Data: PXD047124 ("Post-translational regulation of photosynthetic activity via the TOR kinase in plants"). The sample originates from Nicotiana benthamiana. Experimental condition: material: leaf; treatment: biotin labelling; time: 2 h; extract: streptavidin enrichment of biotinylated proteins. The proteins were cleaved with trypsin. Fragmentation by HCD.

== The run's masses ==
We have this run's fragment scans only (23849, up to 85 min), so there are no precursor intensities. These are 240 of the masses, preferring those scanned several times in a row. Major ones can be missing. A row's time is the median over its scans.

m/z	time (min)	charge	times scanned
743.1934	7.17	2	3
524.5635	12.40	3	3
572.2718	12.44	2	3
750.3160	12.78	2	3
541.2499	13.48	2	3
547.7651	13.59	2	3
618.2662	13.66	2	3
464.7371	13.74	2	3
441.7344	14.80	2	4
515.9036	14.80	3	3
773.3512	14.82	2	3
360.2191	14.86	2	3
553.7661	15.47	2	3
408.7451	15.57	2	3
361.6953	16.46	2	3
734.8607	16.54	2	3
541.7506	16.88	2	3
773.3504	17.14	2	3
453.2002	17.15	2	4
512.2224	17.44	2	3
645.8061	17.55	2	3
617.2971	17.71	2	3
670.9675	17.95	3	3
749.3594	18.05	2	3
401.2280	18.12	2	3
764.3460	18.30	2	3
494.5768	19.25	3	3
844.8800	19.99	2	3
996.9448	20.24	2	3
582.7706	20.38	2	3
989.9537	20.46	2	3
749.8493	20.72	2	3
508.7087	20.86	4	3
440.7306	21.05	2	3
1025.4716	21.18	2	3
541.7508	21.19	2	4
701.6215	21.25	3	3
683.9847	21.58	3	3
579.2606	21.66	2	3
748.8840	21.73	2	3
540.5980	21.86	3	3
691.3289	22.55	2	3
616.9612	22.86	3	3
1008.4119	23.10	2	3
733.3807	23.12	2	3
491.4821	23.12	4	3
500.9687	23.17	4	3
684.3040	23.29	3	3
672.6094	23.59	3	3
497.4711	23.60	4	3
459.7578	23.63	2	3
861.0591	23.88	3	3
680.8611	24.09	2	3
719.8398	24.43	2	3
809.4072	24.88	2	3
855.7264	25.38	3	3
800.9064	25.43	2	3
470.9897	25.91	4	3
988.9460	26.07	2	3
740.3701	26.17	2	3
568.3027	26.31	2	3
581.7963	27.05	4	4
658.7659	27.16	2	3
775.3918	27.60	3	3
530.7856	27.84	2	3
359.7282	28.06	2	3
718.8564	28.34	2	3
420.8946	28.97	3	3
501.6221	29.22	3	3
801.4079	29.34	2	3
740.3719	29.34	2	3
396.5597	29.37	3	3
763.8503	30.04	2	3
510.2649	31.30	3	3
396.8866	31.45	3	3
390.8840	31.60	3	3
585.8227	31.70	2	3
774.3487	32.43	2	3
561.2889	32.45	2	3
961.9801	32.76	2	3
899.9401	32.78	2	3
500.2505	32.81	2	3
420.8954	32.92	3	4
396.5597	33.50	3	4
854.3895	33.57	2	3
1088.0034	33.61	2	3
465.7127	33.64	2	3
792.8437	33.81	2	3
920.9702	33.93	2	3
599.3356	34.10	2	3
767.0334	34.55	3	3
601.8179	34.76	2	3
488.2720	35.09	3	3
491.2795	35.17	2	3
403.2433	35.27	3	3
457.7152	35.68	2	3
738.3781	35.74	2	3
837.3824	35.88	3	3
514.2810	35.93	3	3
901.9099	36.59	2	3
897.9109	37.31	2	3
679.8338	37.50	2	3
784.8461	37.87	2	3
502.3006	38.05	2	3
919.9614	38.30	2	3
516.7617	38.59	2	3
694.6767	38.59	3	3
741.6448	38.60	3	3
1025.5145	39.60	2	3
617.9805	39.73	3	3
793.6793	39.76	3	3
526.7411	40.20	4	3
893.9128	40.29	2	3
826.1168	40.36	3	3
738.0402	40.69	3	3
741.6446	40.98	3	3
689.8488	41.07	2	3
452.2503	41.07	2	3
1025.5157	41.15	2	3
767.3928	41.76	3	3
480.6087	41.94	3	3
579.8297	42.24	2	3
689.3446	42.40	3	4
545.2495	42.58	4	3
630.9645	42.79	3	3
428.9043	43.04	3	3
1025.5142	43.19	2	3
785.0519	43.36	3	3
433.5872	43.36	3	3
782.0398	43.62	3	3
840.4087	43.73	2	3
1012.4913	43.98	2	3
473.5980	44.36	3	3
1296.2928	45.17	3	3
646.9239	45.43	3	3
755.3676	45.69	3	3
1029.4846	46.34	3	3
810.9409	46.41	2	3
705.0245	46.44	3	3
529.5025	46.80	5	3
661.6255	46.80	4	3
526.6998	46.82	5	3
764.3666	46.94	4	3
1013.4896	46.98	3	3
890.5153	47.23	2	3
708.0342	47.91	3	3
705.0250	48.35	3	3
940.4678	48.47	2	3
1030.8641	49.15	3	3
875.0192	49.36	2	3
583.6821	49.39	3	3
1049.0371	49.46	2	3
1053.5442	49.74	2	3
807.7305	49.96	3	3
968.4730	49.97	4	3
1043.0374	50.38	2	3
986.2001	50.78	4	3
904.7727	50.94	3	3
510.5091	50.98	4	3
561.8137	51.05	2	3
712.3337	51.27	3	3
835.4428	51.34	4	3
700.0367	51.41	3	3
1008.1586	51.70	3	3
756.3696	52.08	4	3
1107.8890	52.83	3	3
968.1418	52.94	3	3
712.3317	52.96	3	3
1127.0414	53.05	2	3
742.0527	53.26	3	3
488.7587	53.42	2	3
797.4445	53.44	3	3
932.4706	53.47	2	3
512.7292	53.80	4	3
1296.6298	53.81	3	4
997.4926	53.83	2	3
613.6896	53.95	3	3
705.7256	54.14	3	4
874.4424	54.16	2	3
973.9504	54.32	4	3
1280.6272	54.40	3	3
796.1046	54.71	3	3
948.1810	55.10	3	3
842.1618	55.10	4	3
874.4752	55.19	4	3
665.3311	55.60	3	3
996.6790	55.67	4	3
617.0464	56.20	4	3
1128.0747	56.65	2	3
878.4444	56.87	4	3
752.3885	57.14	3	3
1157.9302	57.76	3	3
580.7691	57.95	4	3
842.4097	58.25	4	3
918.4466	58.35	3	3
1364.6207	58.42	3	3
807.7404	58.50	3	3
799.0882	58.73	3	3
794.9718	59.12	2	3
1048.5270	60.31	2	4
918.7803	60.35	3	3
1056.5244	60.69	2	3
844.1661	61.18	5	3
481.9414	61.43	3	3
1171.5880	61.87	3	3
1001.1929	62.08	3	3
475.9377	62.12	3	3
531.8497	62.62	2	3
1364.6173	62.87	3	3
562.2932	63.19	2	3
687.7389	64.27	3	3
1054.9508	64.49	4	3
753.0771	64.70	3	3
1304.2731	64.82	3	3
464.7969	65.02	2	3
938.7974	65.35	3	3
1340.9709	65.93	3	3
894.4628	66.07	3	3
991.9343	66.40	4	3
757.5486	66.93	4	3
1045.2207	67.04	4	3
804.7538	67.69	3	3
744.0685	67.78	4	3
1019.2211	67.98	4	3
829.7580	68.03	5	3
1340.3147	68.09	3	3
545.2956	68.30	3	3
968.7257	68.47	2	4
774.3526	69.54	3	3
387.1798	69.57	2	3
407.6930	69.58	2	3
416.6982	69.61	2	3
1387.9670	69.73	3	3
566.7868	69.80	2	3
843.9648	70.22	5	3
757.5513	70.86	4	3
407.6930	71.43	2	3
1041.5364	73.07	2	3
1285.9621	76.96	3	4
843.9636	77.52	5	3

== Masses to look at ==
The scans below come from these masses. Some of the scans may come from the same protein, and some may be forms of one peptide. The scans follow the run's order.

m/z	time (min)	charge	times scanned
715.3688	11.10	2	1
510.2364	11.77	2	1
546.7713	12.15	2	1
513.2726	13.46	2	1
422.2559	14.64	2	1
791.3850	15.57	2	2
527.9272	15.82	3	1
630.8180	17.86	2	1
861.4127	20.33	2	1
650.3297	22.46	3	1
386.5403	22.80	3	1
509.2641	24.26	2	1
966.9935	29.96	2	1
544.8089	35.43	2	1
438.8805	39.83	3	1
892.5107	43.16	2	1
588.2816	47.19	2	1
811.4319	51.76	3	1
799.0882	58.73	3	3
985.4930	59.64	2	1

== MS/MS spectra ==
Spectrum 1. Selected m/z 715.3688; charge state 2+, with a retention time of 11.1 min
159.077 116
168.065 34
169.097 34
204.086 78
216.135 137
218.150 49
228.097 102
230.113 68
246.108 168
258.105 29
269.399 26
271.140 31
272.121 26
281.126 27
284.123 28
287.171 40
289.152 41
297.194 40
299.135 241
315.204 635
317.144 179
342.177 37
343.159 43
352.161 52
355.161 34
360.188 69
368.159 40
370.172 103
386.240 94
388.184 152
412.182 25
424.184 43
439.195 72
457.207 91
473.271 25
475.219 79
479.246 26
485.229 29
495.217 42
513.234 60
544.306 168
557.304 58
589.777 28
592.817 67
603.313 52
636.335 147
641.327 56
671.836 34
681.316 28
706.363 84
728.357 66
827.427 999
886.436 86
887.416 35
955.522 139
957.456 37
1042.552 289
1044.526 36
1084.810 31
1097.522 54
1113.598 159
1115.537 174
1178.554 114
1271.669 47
Candidate peptides: no confident match

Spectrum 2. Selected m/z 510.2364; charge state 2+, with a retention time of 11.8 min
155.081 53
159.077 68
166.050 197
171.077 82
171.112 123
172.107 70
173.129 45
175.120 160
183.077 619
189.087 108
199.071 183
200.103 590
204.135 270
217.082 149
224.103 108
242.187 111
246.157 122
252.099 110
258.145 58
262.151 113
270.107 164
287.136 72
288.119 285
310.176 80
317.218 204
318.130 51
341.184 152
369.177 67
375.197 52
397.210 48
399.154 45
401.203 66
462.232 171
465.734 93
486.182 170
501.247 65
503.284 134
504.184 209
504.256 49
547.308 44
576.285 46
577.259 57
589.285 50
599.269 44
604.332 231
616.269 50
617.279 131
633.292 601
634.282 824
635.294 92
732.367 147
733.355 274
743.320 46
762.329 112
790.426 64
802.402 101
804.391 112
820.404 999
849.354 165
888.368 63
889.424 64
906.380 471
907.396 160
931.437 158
Candidate peptides:
* LGSEEEEAR, high, 99%
Protein: 12-oxophytodienoate reductase (LOC104221778, A0A1U7VXV1, Nicotiana sylvestris)
Peak labels: {"y5": 633.29, "y8": 906.38, "y7": 849.35, "y1": 175.12, "b2": 171.11, "y2": 246.16, "y6": 762.33, "b4-18": 369.18, "y8-18": 888.37, "b3": 258.15, "y3": 375.20, "y5-17": 616.27}

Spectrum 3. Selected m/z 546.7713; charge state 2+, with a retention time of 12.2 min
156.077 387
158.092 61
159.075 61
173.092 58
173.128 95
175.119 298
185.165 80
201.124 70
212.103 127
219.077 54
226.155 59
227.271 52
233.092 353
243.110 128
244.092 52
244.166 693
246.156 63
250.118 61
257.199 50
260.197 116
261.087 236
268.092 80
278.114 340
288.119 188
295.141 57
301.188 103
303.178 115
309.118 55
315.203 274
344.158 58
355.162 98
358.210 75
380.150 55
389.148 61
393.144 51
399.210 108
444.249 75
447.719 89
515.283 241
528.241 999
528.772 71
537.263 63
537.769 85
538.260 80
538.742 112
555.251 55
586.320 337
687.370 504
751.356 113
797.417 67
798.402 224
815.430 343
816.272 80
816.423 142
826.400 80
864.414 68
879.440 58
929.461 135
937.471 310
Candidate peptides:
* YNQTAAEAPK, high, 99%
Protein: Uncharacterized protein LOC104245497 (LOC104245497, A0A1U7YJK2, Nicotiana sylvestris)
Peak labels: {"y2": 244.17, "y7": 687.37, "y8": 815.43, "b2": 278.11, "y6": 586.32, "y3": 315.20, "y5": 515.28, "b2-17": 261.09, "y8-17": 798.40, "y9": 929.46, "internal-NQ": 243.11, "y8-18^2": 399.21, "p-18^2": 537.77, "p-17^2": 538.26, "y4": 444.25, "y8-18": 797.42, "a2": 250.12, "b3-17": 389.15, "y2-18": 226.16, "internal-TA": 173.09, "internal-NQT": 344.16}

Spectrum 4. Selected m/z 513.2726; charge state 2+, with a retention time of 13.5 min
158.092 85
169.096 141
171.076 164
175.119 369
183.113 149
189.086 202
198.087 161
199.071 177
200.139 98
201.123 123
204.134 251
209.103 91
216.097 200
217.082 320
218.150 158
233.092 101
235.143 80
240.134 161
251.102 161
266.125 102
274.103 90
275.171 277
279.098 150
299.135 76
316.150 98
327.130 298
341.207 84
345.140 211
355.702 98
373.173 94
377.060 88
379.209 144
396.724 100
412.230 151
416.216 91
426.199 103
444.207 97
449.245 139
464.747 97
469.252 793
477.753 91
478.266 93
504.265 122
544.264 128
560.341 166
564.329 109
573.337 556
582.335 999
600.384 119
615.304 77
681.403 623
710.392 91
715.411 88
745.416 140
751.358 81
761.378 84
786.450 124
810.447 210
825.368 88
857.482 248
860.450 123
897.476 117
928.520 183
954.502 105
Candidate peptides:
* AGSEVLGHAGK, high, 99%
Protein: RuBisCO large subunit-binding protein subunit beta, chloroplastic-like (LOC104240245, A0A1U7XUK7, Nicotiana sylvestris)
Peak labels: {"y6": 582.34, "y5": 469.25, "y7": 681.40, "internal-SE": 217.08, "b4-18": 327.13, "y3": 275.17, "y2": 204.13, "b4": 345.14, "y8": 810.45, "internal-SE-28": 189.09, "b3": 216.10, "internal-SE-18": 199.07, "b3-18": 198.09, "y4": 412.23, "internal-LGHA": 379.21, "y9^2": 449.25, "p-18^2": 504.27, "y9": 897.48, "y10": 954.50, "b5-18": 426.20, "internal-GHA": 266.13, "y8-18^2": 396.72, "internal-SEV": 316.15, "b5": 444.21, "internal-GSEV": 373.17, "a5": 416.22, "y10^2": 477.75, "internal-HA": 209.10, "internal-GSE": 274.10, "y7^2": 341.21}

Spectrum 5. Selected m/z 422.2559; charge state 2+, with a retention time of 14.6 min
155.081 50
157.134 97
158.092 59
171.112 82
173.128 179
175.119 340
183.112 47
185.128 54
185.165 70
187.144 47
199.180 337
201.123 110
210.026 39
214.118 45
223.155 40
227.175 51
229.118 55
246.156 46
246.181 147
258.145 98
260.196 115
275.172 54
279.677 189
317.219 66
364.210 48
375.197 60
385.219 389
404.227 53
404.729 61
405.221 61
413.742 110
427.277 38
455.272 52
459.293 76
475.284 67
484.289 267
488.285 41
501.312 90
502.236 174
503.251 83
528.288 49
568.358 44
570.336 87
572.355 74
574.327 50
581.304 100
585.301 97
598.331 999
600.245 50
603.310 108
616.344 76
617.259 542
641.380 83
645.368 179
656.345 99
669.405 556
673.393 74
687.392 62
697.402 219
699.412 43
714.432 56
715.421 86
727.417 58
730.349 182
Candidate peptides:
* RIDVNVK, high, 99%
Protein: Coatomer subunit beta' (LOC104234605, A0A1U7XHT8, Nicotiana sylvestris)
Peak labels: {"b5": 598.33, "a6": 669.41, "b3": 385.22, "b4": 484.29, "b6": 697.40, "y2": 246.18, "p-17^2": 413.74, "b5-17": 581.30, "a5": 570.34, "y4": 459.29}

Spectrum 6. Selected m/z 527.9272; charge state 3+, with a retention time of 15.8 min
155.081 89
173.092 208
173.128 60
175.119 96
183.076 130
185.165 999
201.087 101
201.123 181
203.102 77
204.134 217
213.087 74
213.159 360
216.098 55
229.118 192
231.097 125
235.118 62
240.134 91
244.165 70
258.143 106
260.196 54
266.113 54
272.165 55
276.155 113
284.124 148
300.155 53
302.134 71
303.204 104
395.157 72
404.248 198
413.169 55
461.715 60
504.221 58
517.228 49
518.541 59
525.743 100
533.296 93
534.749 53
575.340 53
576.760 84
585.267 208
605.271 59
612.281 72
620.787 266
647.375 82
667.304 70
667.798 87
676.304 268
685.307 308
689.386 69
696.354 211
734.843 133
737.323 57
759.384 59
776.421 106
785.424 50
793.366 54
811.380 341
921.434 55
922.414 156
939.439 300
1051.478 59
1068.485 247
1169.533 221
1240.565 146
Candidate peptides:
* IVEATEQDYEKEK, high, 99%
Protein: RuBisCO large subunit-binding protein subunit beta, chloroplastic-like (LOC104240245, A0A1U7XUK7, Nicotiana sylvestris)
Peak labels: {"a2": 185.17, "b2": 213.16, "y6": 811.38, "y11^2": 685.31, "y7": 939.44, "y11-18^2": 676.30, "y10^2": 620.79, "y8": 1068.49, "y9": 1169.53, "y5": 696.35, "internal-AT": 173.09, "y9^2": 585.27, "y3": 404.25, "internal-VE": 229.12, "internal-VE-28": 201.12, "y7-17": 922.41, "internal-EAT-18": 284.12, "y10": 1240.57, "y12^2": 734.84, "internal-EA-18": 183.08, "internal-TE": 231.10, "y2": 276.16, "y2-18": 258.14, "internal-EA": 201.09, "y8-18^2": 525.74, "y4": 533.30, "internal-AT-18": 155.08, "y9-17^2": 576.76, "internal-TE-28": 203.10, "internal-TE-18": 213.09, "y10-17^2": 612.28, "internal-EAT": 302.13, "y7-17^2": 461.72, "y7-18": 921.43, "y6-18": 793.37, "internal-VEA": 300.16, "y8^2": 534.75}

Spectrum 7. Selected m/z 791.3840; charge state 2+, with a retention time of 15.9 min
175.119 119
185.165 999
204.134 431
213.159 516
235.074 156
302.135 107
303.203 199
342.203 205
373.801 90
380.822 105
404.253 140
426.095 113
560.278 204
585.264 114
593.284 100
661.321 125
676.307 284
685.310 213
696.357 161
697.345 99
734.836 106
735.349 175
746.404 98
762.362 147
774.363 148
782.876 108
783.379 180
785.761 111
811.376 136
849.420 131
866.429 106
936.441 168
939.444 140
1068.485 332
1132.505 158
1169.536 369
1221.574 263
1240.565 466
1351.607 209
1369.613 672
The same neutral mass as scan 6, at another charge and at about the same time. Shared peaks include that scan's y6, y7, y8, y9, y9^2, y10, y11^2 and y12^2.
Candidate peptides:
* IVEATEQDYEKEK, high, 99%
Protein: RuBisCO large subunit-binding protein subunit beta, chloroplastic-like (LOC104240245, A0A1U7XUK7, Nicotiana sylvestris)
Peak labels: {"a2": 185.17, "y11": 1369.61, "b2": 213.16, "y10": 1240.57, "y9": 1169.54, "y8": 1068.49, "y11-18^2": 676.31, "y11^2": 685.31, "y11-18": 1351.61, "b3": 342.20, "p-17^2+i": 783.38, "y5": 696.36, "y7": 939.44, "y3": 404.25, "y6": 811.38, "y9^2": 585.26, "p-17^2": 782.88, "internal-EAT": 302.14, "y12^2": 734.84}

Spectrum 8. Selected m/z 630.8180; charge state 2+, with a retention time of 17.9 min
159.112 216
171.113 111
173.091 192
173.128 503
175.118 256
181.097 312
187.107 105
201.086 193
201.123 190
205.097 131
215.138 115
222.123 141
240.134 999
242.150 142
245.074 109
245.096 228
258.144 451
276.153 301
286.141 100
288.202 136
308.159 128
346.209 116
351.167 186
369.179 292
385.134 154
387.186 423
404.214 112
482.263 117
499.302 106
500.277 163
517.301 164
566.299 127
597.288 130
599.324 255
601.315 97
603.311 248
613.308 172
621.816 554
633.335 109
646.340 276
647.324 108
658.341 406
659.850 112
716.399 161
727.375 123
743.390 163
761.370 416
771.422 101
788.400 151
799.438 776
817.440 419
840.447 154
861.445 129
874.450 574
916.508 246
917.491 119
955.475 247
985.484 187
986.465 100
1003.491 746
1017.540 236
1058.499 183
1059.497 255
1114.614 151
Candidate peptides:
* EKELDELQEK, high, 99%
Protein: Nuclear matrix constituent protein 1-like protein isoform X1 (LOC104233303, A0A1U7X2D8, Nicotiana sylvestris)
Peak labels: {"b2-18": 240.13, "y8": 1003.49, "y7": 874.45, "p-18^2": 621.82, "b2": 258.14, "b3": 387.19, "y6": 761.37, "y2": 276.15, "b3-18": 369.18, "y5": 646.34, "b8": 985.48, "y4": 517.30, "b4": 500.28, "internal-LQ": 242.15, "b5-18": 597.29, "y9^2": 566.30, "b4-18": 482.26, "y3": 404.21, "y8-17": 986.47}

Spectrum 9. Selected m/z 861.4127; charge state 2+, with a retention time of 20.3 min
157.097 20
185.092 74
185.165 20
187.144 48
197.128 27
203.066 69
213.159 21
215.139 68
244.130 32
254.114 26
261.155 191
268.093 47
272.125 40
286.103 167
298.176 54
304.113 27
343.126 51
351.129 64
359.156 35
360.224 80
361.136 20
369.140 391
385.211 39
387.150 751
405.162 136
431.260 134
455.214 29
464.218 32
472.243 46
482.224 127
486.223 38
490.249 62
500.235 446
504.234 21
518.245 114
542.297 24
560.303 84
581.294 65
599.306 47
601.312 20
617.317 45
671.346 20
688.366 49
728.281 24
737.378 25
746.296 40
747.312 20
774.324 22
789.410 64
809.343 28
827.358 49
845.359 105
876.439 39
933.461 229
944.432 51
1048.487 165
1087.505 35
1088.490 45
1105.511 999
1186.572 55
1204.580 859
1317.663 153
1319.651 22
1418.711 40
Candidate peptides:
* DSTTIVGDGSTQEAVNK, high, 99%
Protein: RuBisCO large subunit-binding protein subunit beta, chloroplastic-like (LOC104240245, A0A1U7XUK7, Nicotiana sylvestris)
Peak labels: {"y11": 1105.51, "y12": 1204.58, "b4-18": 387.15, "b5-18": 500.24, "y9": 933.46, "y2": 261.16, "b3-18": 286.10, "y10": 1048.49, "y13": 1317.66, "b4": 405.16, "y4": 431.26, "b5": 518.25, "y5": 560.30, "y3": 360.22, "b2": 203.07, "internal-TI": 215.14, "y7": 789.41, "a5": 490.25, "y12-18": 1186.57, "y6": 688.37, "internal-TI-28": 187.14, "b6-18": 599.31, "y11-17": 1088.49, "b6": 617.32, "internal-VGD": 272.13, "y14": 1418.71, "y8": 876.44, "internal-IVGD": 385.21, "internal-TQE": 359.16, "y11-18": 1087.51, "y2-17": 244.13, "b3": 304.11, "internal-TI-18": 197.13, "y5-18": 542.30, "internal-IV": 213.16, "internal-VG": 157.10, "internal-DGST": 361.14, "internal-IV-28": 185.17}

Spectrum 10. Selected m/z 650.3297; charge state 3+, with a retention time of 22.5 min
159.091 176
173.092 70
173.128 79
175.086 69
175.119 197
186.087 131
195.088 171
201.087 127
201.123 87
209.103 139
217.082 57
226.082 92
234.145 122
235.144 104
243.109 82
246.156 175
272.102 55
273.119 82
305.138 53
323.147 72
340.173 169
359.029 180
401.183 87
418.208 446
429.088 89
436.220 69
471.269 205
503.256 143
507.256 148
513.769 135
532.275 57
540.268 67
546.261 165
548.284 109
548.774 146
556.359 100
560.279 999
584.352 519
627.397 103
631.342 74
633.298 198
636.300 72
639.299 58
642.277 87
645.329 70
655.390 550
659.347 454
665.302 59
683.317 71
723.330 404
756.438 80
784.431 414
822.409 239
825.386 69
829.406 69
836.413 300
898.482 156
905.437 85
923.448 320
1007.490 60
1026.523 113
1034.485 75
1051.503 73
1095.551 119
Candidate peptides:
* RVSAGLAENQSLSEAW[Oxidation]SK, fairly high, 90%
Protein: Photosystem II CP47 reaction center protein (psbB, Q3C1K3, Nicotiana sylvestris)
Peak labels: {"b7": 655.39, "b6": 584.35, "y3-18": 418.21, "b8": 784.43, "y6": 723.33, "y8": 923.45, "y7": 836.41, "b5": 471.27, "immonium W": 159.09, "b9": 898.48, "y4": 507.26, "b11-17^2": 548.77, "b10^2": 513.77, "internal-AE": 201.09, "y2": 234.15, "b11-18": 1095.55, "b10": 1026.52, "b11-18^2": 548.28, "a7": 627.40, "a6": 556.36, "internal-SL": 201.12, "y8-18": 905.44, "internal-NQ": 243.11, "a8": 756.44, "internal-SL-28": 173.13, "y9-17": 1034.49, "y9": 1051.50, "y5": 636.30, "y12^2": 683.32, "internal-AE-28": 173.09, "y3": 436.22, "internal-SE": 217.08}

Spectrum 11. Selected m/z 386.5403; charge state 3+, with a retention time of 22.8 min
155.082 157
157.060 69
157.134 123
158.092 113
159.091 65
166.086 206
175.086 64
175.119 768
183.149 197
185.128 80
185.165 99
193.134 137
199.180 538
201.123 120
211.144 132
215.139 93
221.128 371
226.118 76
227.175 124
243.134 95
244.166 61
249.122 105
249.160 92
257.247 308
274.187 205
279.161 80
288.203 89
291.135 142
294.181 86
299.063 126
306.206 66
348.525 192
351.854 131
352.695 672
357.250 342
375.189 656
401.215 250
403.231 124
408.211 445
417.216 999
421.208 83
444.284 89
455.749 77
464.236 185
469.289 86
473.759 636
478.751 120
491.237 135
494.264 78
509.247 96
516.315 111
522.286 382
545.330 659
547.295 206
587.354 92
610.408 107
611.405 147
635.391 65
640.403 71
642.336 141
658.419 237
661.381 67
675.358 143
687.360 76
Candidate peptides:
* NPLEFRPER, high, 99%
Protein: Cytochrome P450 98A2-like (LOC104216569, A0A1U7VA94, Nicotiana sylvestris)
Peak labels: {"y6^2": 417.22, "y1": 175.12, "y5^2": 352.70, "y7^2": 473.76, "y6-18^2": 408.21, "y8^2": 522.29, "y3": 401.22, "y8^3": 348.53, "y1-17": 158.09, "y4^2": 279.16, "y5-17": 687.36}

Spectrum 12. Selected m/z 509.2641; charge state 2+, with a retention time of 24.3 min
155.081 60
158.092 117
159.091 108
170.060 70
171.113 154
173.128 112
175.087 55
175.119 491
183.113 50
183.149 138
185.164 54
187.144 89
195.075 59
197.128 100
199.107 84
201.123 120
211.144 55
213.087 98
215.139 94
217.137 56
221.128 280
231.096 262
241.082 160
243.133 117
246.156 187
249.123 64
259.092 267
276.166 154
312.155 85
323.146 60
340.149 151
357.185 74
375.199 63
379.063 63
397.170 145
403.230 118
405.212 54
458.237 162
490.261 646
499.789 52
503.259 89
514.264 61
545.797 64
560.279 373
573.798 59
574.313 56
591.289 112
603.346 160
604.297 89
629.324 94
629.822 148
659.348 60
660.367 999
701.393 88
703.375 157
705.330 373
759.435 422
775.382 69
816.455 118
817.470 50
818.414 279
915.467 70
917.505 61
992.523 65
Candidate peptides:
* EEVGLSLDR, high, 99%
Protein: RuBisCO large subunit-binding protein subunit beta, chloroplastic-like (LOC104240245, A0A1U7XUK7, Nicotiana sylvestris)
Peak labels: {"y6": 660.37, "y4": 490.26, "y1": 175.12, "y7": 759.44, "b2": 259.09, "a2": 231.10, "y5": 603.35, "b2-18": 241.08, "internal-GL": 171.11, "b3-18": 340.15, "b4-18": 397.17, "internal-LS": 201.12, "y3": 403.23, "y1-17": 158.09, "internal-LS-28": 173.13, "internal-LS-18": 183.11}

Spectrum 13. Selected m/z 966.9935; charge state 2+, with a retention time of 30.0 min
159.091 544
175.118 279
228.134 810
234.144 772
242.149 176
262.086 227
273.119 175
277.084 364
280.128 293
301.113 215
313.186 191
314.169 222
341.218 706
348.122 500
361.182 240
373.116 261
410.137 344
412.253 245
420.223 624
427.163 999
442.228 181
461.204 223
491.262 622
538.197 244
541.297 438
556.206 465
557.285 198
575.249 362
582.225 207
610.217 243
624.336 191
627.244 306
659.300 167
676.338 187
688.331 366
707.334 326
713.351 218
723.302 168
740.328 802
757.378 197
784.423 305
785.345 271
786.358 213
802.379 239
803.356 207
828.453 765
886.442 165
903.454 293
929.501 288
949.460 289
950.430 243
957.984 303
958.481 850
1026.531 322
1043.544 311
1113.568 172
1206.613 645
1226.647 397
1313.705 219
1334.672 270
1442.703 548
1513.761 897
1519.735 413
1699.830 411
Relative to scan 10, the neutral mass is about 15.99 Da lighter. Shared peaks include scan 10's b8, b10 and y2. Moved by the same mass: that scan's y3 to 420.22, y4 to 491.26, y6 to 707.33.
Candidate peptides:
* RVSAGLAENQSLSEAWSK, high, 99%
Protein: Photosystem II CP47 reaction center protein (psbB, Q3C1K3, Nicotiana sylvestris)
Peak labels: {"b15": 1513.76, "p-17^2": 958.48, "y2": 234.14, "y3": 420.22, "y4": 491.26, "b14": 1442.70, "immonium W": 159.09, "y14": 1519.74, "b16": 1699.83, "b12": 1226.65, "y6": 707.33, "b10": 1026.53, "b8": 784.42, "p-18^2": 957.98, "internal-LAE": 314.17, "b14-17^2": 713.35, "b11^2": 557.29, "b15^2": 757.38, "internal-AGLA": 313.19, "internal-AGL": 242.15, "b11": 1113.57}

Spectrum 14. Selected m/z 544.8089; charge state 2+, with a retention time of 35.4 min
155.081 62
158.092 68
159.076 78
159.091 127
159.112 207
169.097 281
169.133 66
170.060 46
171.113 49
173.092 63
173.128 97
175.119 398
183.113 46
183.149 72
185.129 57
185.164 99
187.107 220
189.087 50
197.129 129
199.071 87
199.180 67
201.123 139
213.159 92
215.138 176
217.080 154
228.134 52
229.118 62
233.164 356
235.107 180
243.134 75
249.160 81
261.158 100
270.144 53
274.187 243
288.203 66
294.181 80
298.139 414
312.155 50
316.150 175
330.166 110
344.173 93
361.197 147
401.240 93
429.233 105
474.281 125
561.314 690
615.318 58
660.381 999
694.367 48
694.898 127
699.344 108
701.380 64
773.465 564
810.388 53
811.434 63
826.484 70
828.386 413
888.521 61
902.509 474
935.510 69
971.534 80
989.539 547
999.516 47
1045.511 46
Candidate peptides:
* VSEIVSIWR, high, 99%
Protein: Coatomer subunit beta' (LOC104234605, A0A1U7XHT8, Nicotiana sylvestris)
Peak labels: {"y5": 660.38, "y4": 561.31, "y6": 773.47, "y8": 989.54, "y7": 902.51, "b3-18": 298.14, "y1": 175.12, "b2-18": 169.10, "b2": 187.11, "a2": 159.11, "internal-EI-28": 215.14, "b3": 316.15, "internal-SE": 217.08, "y2": 361.20, "internal-SI": 201.12, "immonium W": 159.09, "y3": 474.28, "internal-SEI": 330.17, "b4": 429.23, "internal-IV-28": 185.16, "internal-SI-28": 173.13, "a4": 401.24, "y2-17": 344.17, "internal-IV": 213.16, "internal-SE-18": 199.07, "y8-18": 971.53, "internal-EI": 243.13, "y1-17": 158.09, "internal-SE-28": 189.09, "internal-SEI-18": 312.16, "internal-SI-18": 183.11}

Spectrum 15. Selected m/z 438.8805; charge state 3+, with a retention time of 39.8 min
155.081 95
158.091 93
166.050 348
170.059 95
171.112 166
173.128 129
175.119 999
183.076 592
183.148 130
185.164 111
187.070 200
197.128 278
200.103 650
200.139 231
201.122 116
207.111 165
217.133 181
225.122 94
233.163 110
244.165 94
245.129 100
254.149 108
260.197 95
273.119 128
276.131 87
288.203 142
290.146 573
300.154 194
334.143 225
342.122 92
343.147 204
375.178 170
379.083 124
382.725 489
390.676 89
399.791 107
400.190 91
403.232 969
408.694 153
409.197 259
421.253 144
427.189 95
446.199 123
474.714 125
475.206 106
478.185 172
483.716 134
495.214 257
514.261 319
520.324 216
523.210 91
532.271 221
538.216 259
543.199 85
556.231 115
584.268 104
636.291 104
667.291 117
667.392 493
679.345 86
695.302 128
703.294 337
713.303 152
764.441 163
Candidate peptides:
* AQLGEIFELDR and an aluminium ion in place of three protons (+23.958 Da), position not fixed by the fragments, fairly high, 90%
Protein: Photosystem II CP47 reaction center protein (psbB, Q3C1K3, Nicotiana sylvestris)
Peak labels: {"y1": 175.12, "y3": 403.23, "b2": 200.10, "b2-17": 183.08, "y2": 290.15, "y4-18": 514.26, "a5": 495.21, "y4": 532.27, "y2-17": 273.12, "b6": 636.29, "y1-17": 158.09, "b5": 523.21, "y5": 679.35, "internal-E[Cation:Al]IFE": 543.20}

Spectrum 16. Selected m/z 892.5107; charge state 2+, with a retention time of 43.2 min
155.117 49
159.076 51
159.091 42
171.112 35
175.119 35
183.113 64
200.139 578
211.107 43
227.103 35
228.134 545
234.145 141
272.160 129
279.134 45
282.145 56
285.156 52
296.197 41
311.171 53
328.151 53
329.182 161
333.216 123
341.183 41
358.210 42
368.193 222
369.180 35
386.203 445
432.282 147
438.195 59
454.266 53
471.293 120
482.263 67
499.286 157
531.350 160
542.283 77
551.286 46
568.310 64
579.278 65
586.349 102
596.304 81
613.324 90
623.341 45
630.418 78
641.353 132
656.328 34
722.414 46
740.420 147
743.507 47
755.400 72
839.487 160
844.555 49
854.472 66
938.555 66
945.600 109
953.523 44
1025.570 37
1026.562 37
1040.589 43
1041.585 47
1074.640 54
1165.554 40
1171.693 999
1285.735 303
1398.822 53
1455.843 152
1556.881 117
Candidate peptides:
* NITGLNPETTLVVVVSK, high, 99%
Protein: Glucose-6-phosphate isomerase (LOC104225311, A0A1U7W9S1, Nicotiana sylvestris)
Peak labels: {"y11": 1171.69, "a2": 200.14, "b2": 228.13, "b4": 386.20, "y12": 1285.74, "b4-18": 368.19, "b3": 329.18, "y5": 531.35, "b5": 499.29, "y14": 1455.84, "y4": 432.28, "y2": 234.15, "internal-PETTLV": 641.35, "internal-ITG": 272.16, "y3": 333.22, "a5": 471.29, "y15": 1556.88, "y9": 945.60, "y11^2": 586.35, "b6": 613.32, "b6-17": 596.30, "y6": 630.42, "internal-PETTL": 542.28, "b5-17": 482.26, "y10": 1074.64, "y13": 1398.82, "internal-PET": 328.15, "b3-18": 311.17, "internal-GLN": 285.16, "internal-TG": 159.08, "y8": 844.56, "y7": 743.51, "b2-17": 211.11, "a4": 358.21, "internal-PE": 227.10, "b4-17": 369.18, "internal-GL": 171.11}

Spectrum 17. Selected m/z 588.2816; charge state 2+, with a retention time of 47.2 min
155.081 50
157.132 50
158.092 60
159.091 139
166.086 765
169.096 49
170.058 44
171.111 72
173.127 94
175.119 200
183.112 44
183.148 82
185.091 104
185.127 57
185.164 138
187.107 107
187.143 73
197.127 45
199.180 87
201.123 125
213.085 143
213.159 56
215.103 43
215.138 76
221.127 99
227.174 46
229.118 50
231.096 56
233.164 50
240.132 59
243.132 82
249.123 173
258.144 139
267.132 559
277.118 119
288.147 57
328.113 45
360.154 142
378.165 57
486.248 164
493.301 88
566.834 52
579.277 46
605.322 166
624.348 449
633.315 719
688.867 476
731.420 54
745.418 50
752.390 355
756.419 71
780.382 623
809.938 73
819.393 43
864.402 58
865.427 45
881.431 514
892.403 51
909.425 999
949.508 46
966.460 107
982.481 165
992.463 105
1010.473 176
Candidate peptides:
* RMPTFFETF, high, 99%
Protein: Photosystem II CP47 reaction center protein (psbB, Q3C1K3, Nicotiana sylvestris)
Peak labels: {"b7": 909.43, "y1": 166.09, "b5": 633.32, "b6": 780.38, "y2": 267.13, "a7": 881.43, "a6": 752.39, "b8": 1010.47, "y2-18": 249.12, "a5": 605.32, "a8": 982.48, "b4": 486.25, "internal-ET-18": 213.09, "internal-FE": 277.12, "b8-18": 992.46, "b2": 288.15, "y3-18": 378.17, "internal-ET": 231.10, "b7-17": 892.40, "p-18^2": 579.28}

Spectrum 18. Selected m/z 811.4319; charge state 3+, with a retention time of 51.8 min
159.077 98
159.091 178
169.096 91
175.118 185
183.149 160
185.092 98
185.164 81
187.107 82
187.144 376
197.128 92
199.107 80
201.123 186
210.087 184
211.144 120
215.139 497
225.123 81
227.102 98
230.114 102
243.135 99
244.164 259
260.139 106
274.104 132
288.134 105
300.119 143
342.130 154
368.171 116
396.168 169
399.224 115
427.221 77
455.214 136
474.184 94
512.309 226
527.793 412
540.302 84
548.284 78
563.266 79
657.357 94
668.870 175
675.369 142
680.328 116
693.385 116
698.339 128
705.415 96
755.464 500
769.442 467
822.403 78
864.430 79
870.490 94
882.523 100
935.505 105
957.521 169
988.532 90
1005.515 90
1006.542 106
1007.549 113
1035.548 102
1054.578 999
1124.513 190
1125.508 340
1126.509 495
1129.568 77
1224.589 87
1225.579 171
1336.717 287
Candidate peptides:
* TLITTYLEASADVPSDPSTLLPK, fairly high, 90%
Protein: Glucose-6-phosphate isomerase (LOC104225311, A0A1U7W9S1, Nicotiana sylvestris)
Peak labels: {"y10": 1054.58, "y7": 755.46, "b2": 215.14, "y10^2": 527.79, "a2": 187.14, "y2": 244.16, "b5-18": 512.31, "y9": 957.52, "internal-PSD": 300.12, "b6-18": 675.37, "internal-SAD": 274.10, "b6": 693.39, "internal-PSTL": 399.22, "b9+i": 1007.55, "b9": 1006.54, "b8": 935.51, "internal-ASA": 230.11, "y8": 870.49, "b2-18": 197.13, "b9-18": 988.53}

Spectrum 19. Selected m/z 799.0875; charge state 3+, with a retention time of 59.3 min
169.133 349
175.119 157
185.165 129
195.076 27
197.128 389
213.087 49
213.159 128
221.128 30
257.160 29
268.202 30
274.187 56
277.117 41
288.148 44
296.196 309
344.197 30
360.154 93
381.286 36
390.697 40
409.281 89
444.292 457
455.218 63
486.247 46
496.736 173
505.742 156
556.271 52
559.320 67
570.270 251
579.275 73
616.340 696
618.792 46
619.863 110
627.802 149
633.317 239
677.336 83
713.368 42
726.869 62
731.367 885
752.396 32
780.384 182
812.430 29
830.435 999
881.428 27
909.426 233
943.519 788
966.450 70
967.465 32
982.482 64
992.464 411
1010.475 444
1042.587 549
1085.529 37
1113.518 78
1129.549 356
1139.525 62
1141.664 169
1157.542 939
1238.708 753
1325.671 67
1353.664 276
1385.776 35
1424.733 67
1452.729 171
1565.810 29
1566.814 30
Compared with scan 17, the neutral mass is about 1219.69 Da heavier. Recurring here: scan 17's b2, b4, b5, b6, b7 and b8. Shifted by that mass: scan 17's y1 to 1385.78 (y13 here).
Candidate peptides:
* RMPTFFETFPVVLVDGDGIVR, high, 99%
Protein: Photosystem II CP47 reaction center protein (psbB, Q3C1K3, Nicotiana sylvestris)
Peak labels: {"y8": 830.44, "b9": 1157.54, "y7": 731.37, "y9": 943.52, "y12": 1238.71, "y6": 616.34, "y10": 1042.59, "y4": 444.29, "b8": 1010.48, "b8-18": 992.46, "internal-PV": 197.13, "a9": 1129.55, "internal-PV-28": 169.13, "internal-PVV": 296.20, "b11": 1353.66, "b9-18^2": 570.27, "b5": 633.32, "b7": 909.43, "b6": 780.38, "b8-18^2": 496.74, "b12": 1452.73, "y11": 1141.66, "y1": 175.12, "b8^2": 505.74, "b10^2": 627.80, "internal-VL-28": 185.17, "internal-VL": 213.16, "y12^2": 619.86, "internal-PVVL": 409.28, "b11^2": 677.34, "b9^2": 579.28, "y5": 559.32, "a11": 1325.67, "a12": 1424.73, "a8": 982.48, "b7^2": 455.22, "b12^2": 726.87, "b9-18": 1139.53, "y2": 274.19, "b4": 486.25, "b10-18^2": 618.79, "b2": 288.15, "internal-FE": 277.12, "b6^2": 390.70, "y13": 1385.78, "b13+i": 1566.81, "internal-FPV": 344.20, "y2-17": 257.16, "b13": 1565.81, "y8-18": 812.43, "a7": 881.43}

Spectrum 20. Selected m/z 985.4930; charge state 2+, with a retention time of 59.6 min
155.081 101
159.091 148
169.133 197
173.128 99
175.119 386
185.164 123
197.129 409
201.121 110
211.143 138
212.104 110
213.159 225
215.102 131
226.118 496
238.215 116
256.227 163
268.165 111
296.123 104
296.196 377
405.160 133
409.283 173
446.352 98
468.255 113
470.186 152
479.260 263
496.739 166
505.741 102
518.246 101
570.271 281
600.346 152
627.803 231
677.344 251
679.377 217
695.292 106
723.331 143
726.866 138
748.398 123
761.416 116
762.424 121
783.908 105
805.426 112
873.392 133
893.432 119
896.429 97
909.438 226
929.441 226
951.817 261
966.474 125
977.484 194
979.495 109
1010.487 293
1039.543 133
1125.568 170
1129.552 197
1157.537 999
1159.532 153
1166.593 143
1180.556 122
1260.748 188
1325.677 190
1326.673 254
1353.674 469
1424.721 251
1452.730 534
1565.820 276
Compared with scan 19, the neutral mass is about 425.27 Da lighter. Shared peaks include scan 19's b8^2, b9, b10^2, b11, b11^2, b12, b12^2 and b13. Shifted by that mass: scan 19's y8 to 405.16 (y4 here), y9 to 518.25 (y5 here).
Candidate peptides:
* RMPTFFETFPVVLVDGD, medium, 80%
Protein: Photosystem II CP47 reaction center protein (psbB, Q3C1K3, Nicotiana sylvestris), if the peptide is right
Peak labels: {"b9": 1157.54, "b12": 1452.73, "b11": 1353.67, "internal-PVV": 296.20, "b8": 1010.49, "b9-18^2": 570.27, "b13": 1565.82, "a11+i": 1326.67, "b11^2": 677.34, "b10^2": 627.80, "b7": 909.44, "a9": 1129.55, "a11": 1325.68, "internal-PVVL": 409.28, "b8-18^2": 496.74, "internal-PTFFET": 723.33, "b12^2": 726.87, "y4": 405.16, "b8^2": 505.74, "y5": 518.25}

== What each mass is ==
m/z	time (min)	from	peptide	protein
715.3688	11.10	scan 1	unassigned	-
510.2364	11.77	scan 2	LGSEEEEAR	12-oxophytodienoate reductase (A0A1U7VXV1)
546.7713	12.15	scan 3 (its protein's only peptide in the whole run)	YNQTAAEAPK	Uncharacterized protein LOC104245497 (A0A1U7YJK2) (rests on one peptide)
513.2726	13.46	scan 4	AGSEVLGHAGK	RuBisCO large subunit-binding protein subunit beta, chloroplastic-like (A0A1U7XUK7)
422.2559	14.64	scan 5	RIDVNVK	Coatomer subunit beta' (A0A1U7XHT8)
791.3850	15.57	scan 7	IVEATEQDYEKEK	RuBisCO large subunit-binding protein subunit beta, chloroplastic-like (A0A1U7XUK7)
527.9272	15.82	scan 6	IVEATEQDYEKEK	RuBisCO large subunit-binding protein subunit beta, chloroplastic-like (A0A1U7XUK7)
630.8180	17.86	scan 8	EKELDELQEK	Nuclear matrix constituent protein 1-like protein isoform X1 (A0A1U7X2D8)
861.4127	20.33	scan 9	DSTTIVGDGSTQEAVNK	RuBisCO large subunit-binding protein subunit beta, chloroplastic-like (A0A1U7XUK7)
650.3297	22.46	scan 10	RVSAGLAENQSLSEAW[Oxidation]SK	psbB
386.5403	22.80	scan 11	NPLEFRPER	Cytochrome P450 98A2-like (A0A1U7VA94)
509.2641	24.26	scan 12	EEVGLSLDR	RuBisCO large subunit-binding protein subunit beta, chloroplastic-like (A0A1U7XUK7)
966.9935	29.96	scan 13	RVSAGLAENQSLSEAWSK	psbB
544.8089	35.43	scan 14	VSEIVSIWR	Coatomer subunit beta' (A0A1U7XHT8)
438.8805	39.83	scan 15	AQLGEIFELDR + an aluminium ion in place of three protons (+23.958 Da) (site open)	psbB
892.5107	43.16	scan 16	NITGLNPETTLVVVVSK	Glucose-6-phosphate isomerase (A0A1U7W9S1)
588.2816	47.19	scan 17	RMPTFFETF	psbB
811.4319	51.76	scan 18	TLITTYLEASADVPSDPSTLLPK	Glucose-6-phosphate isomerase (A0A1U7W9S1)
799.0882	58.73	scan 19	RMPTFFETFPVVLVDGDGIVR	psbB
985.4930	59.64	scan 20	RMPTFFETFPVVLVDGD (uncertain)	psbB, if the peptide is right

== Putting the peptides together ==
- Scans 4, 6, 7, 9 and 12: 4 peptides of RuBisCO large subunit-binding protein subunit beta, chloroplastic-like (LOC104240245, A0A1U7XUK7, Nicotiana sylvestris). These scans cover residues 362-381, 387-403 and 411-423 of its 605 residues.
- Scans 5 and 14: 2 peptides of Coatomer subunit beta' (LOC104234605, A0A1U7XHT8, Nicotiana sylvestris). These scans cover residues 461-467 and 767-775 of its 912 residues.
- Scans 10, 13, 15, 17 and 19: 4 peptides of Photosystem II CP47 reaction center protein (psbB, Q3C1K3, Nicotiana sylvestris). These scans cover residues 287-304, 358-378 and 424-434 of its 508 residues. Scan 20 may belong here too.
- Scans 16 and 18: 2 peptides of Glucose-6-phosphate isomerase (LOC104225311, A0A1U7W9S1, Nicotiana sylvestris). These scans cover residues 205-221 and 553-575 of its 576 residues.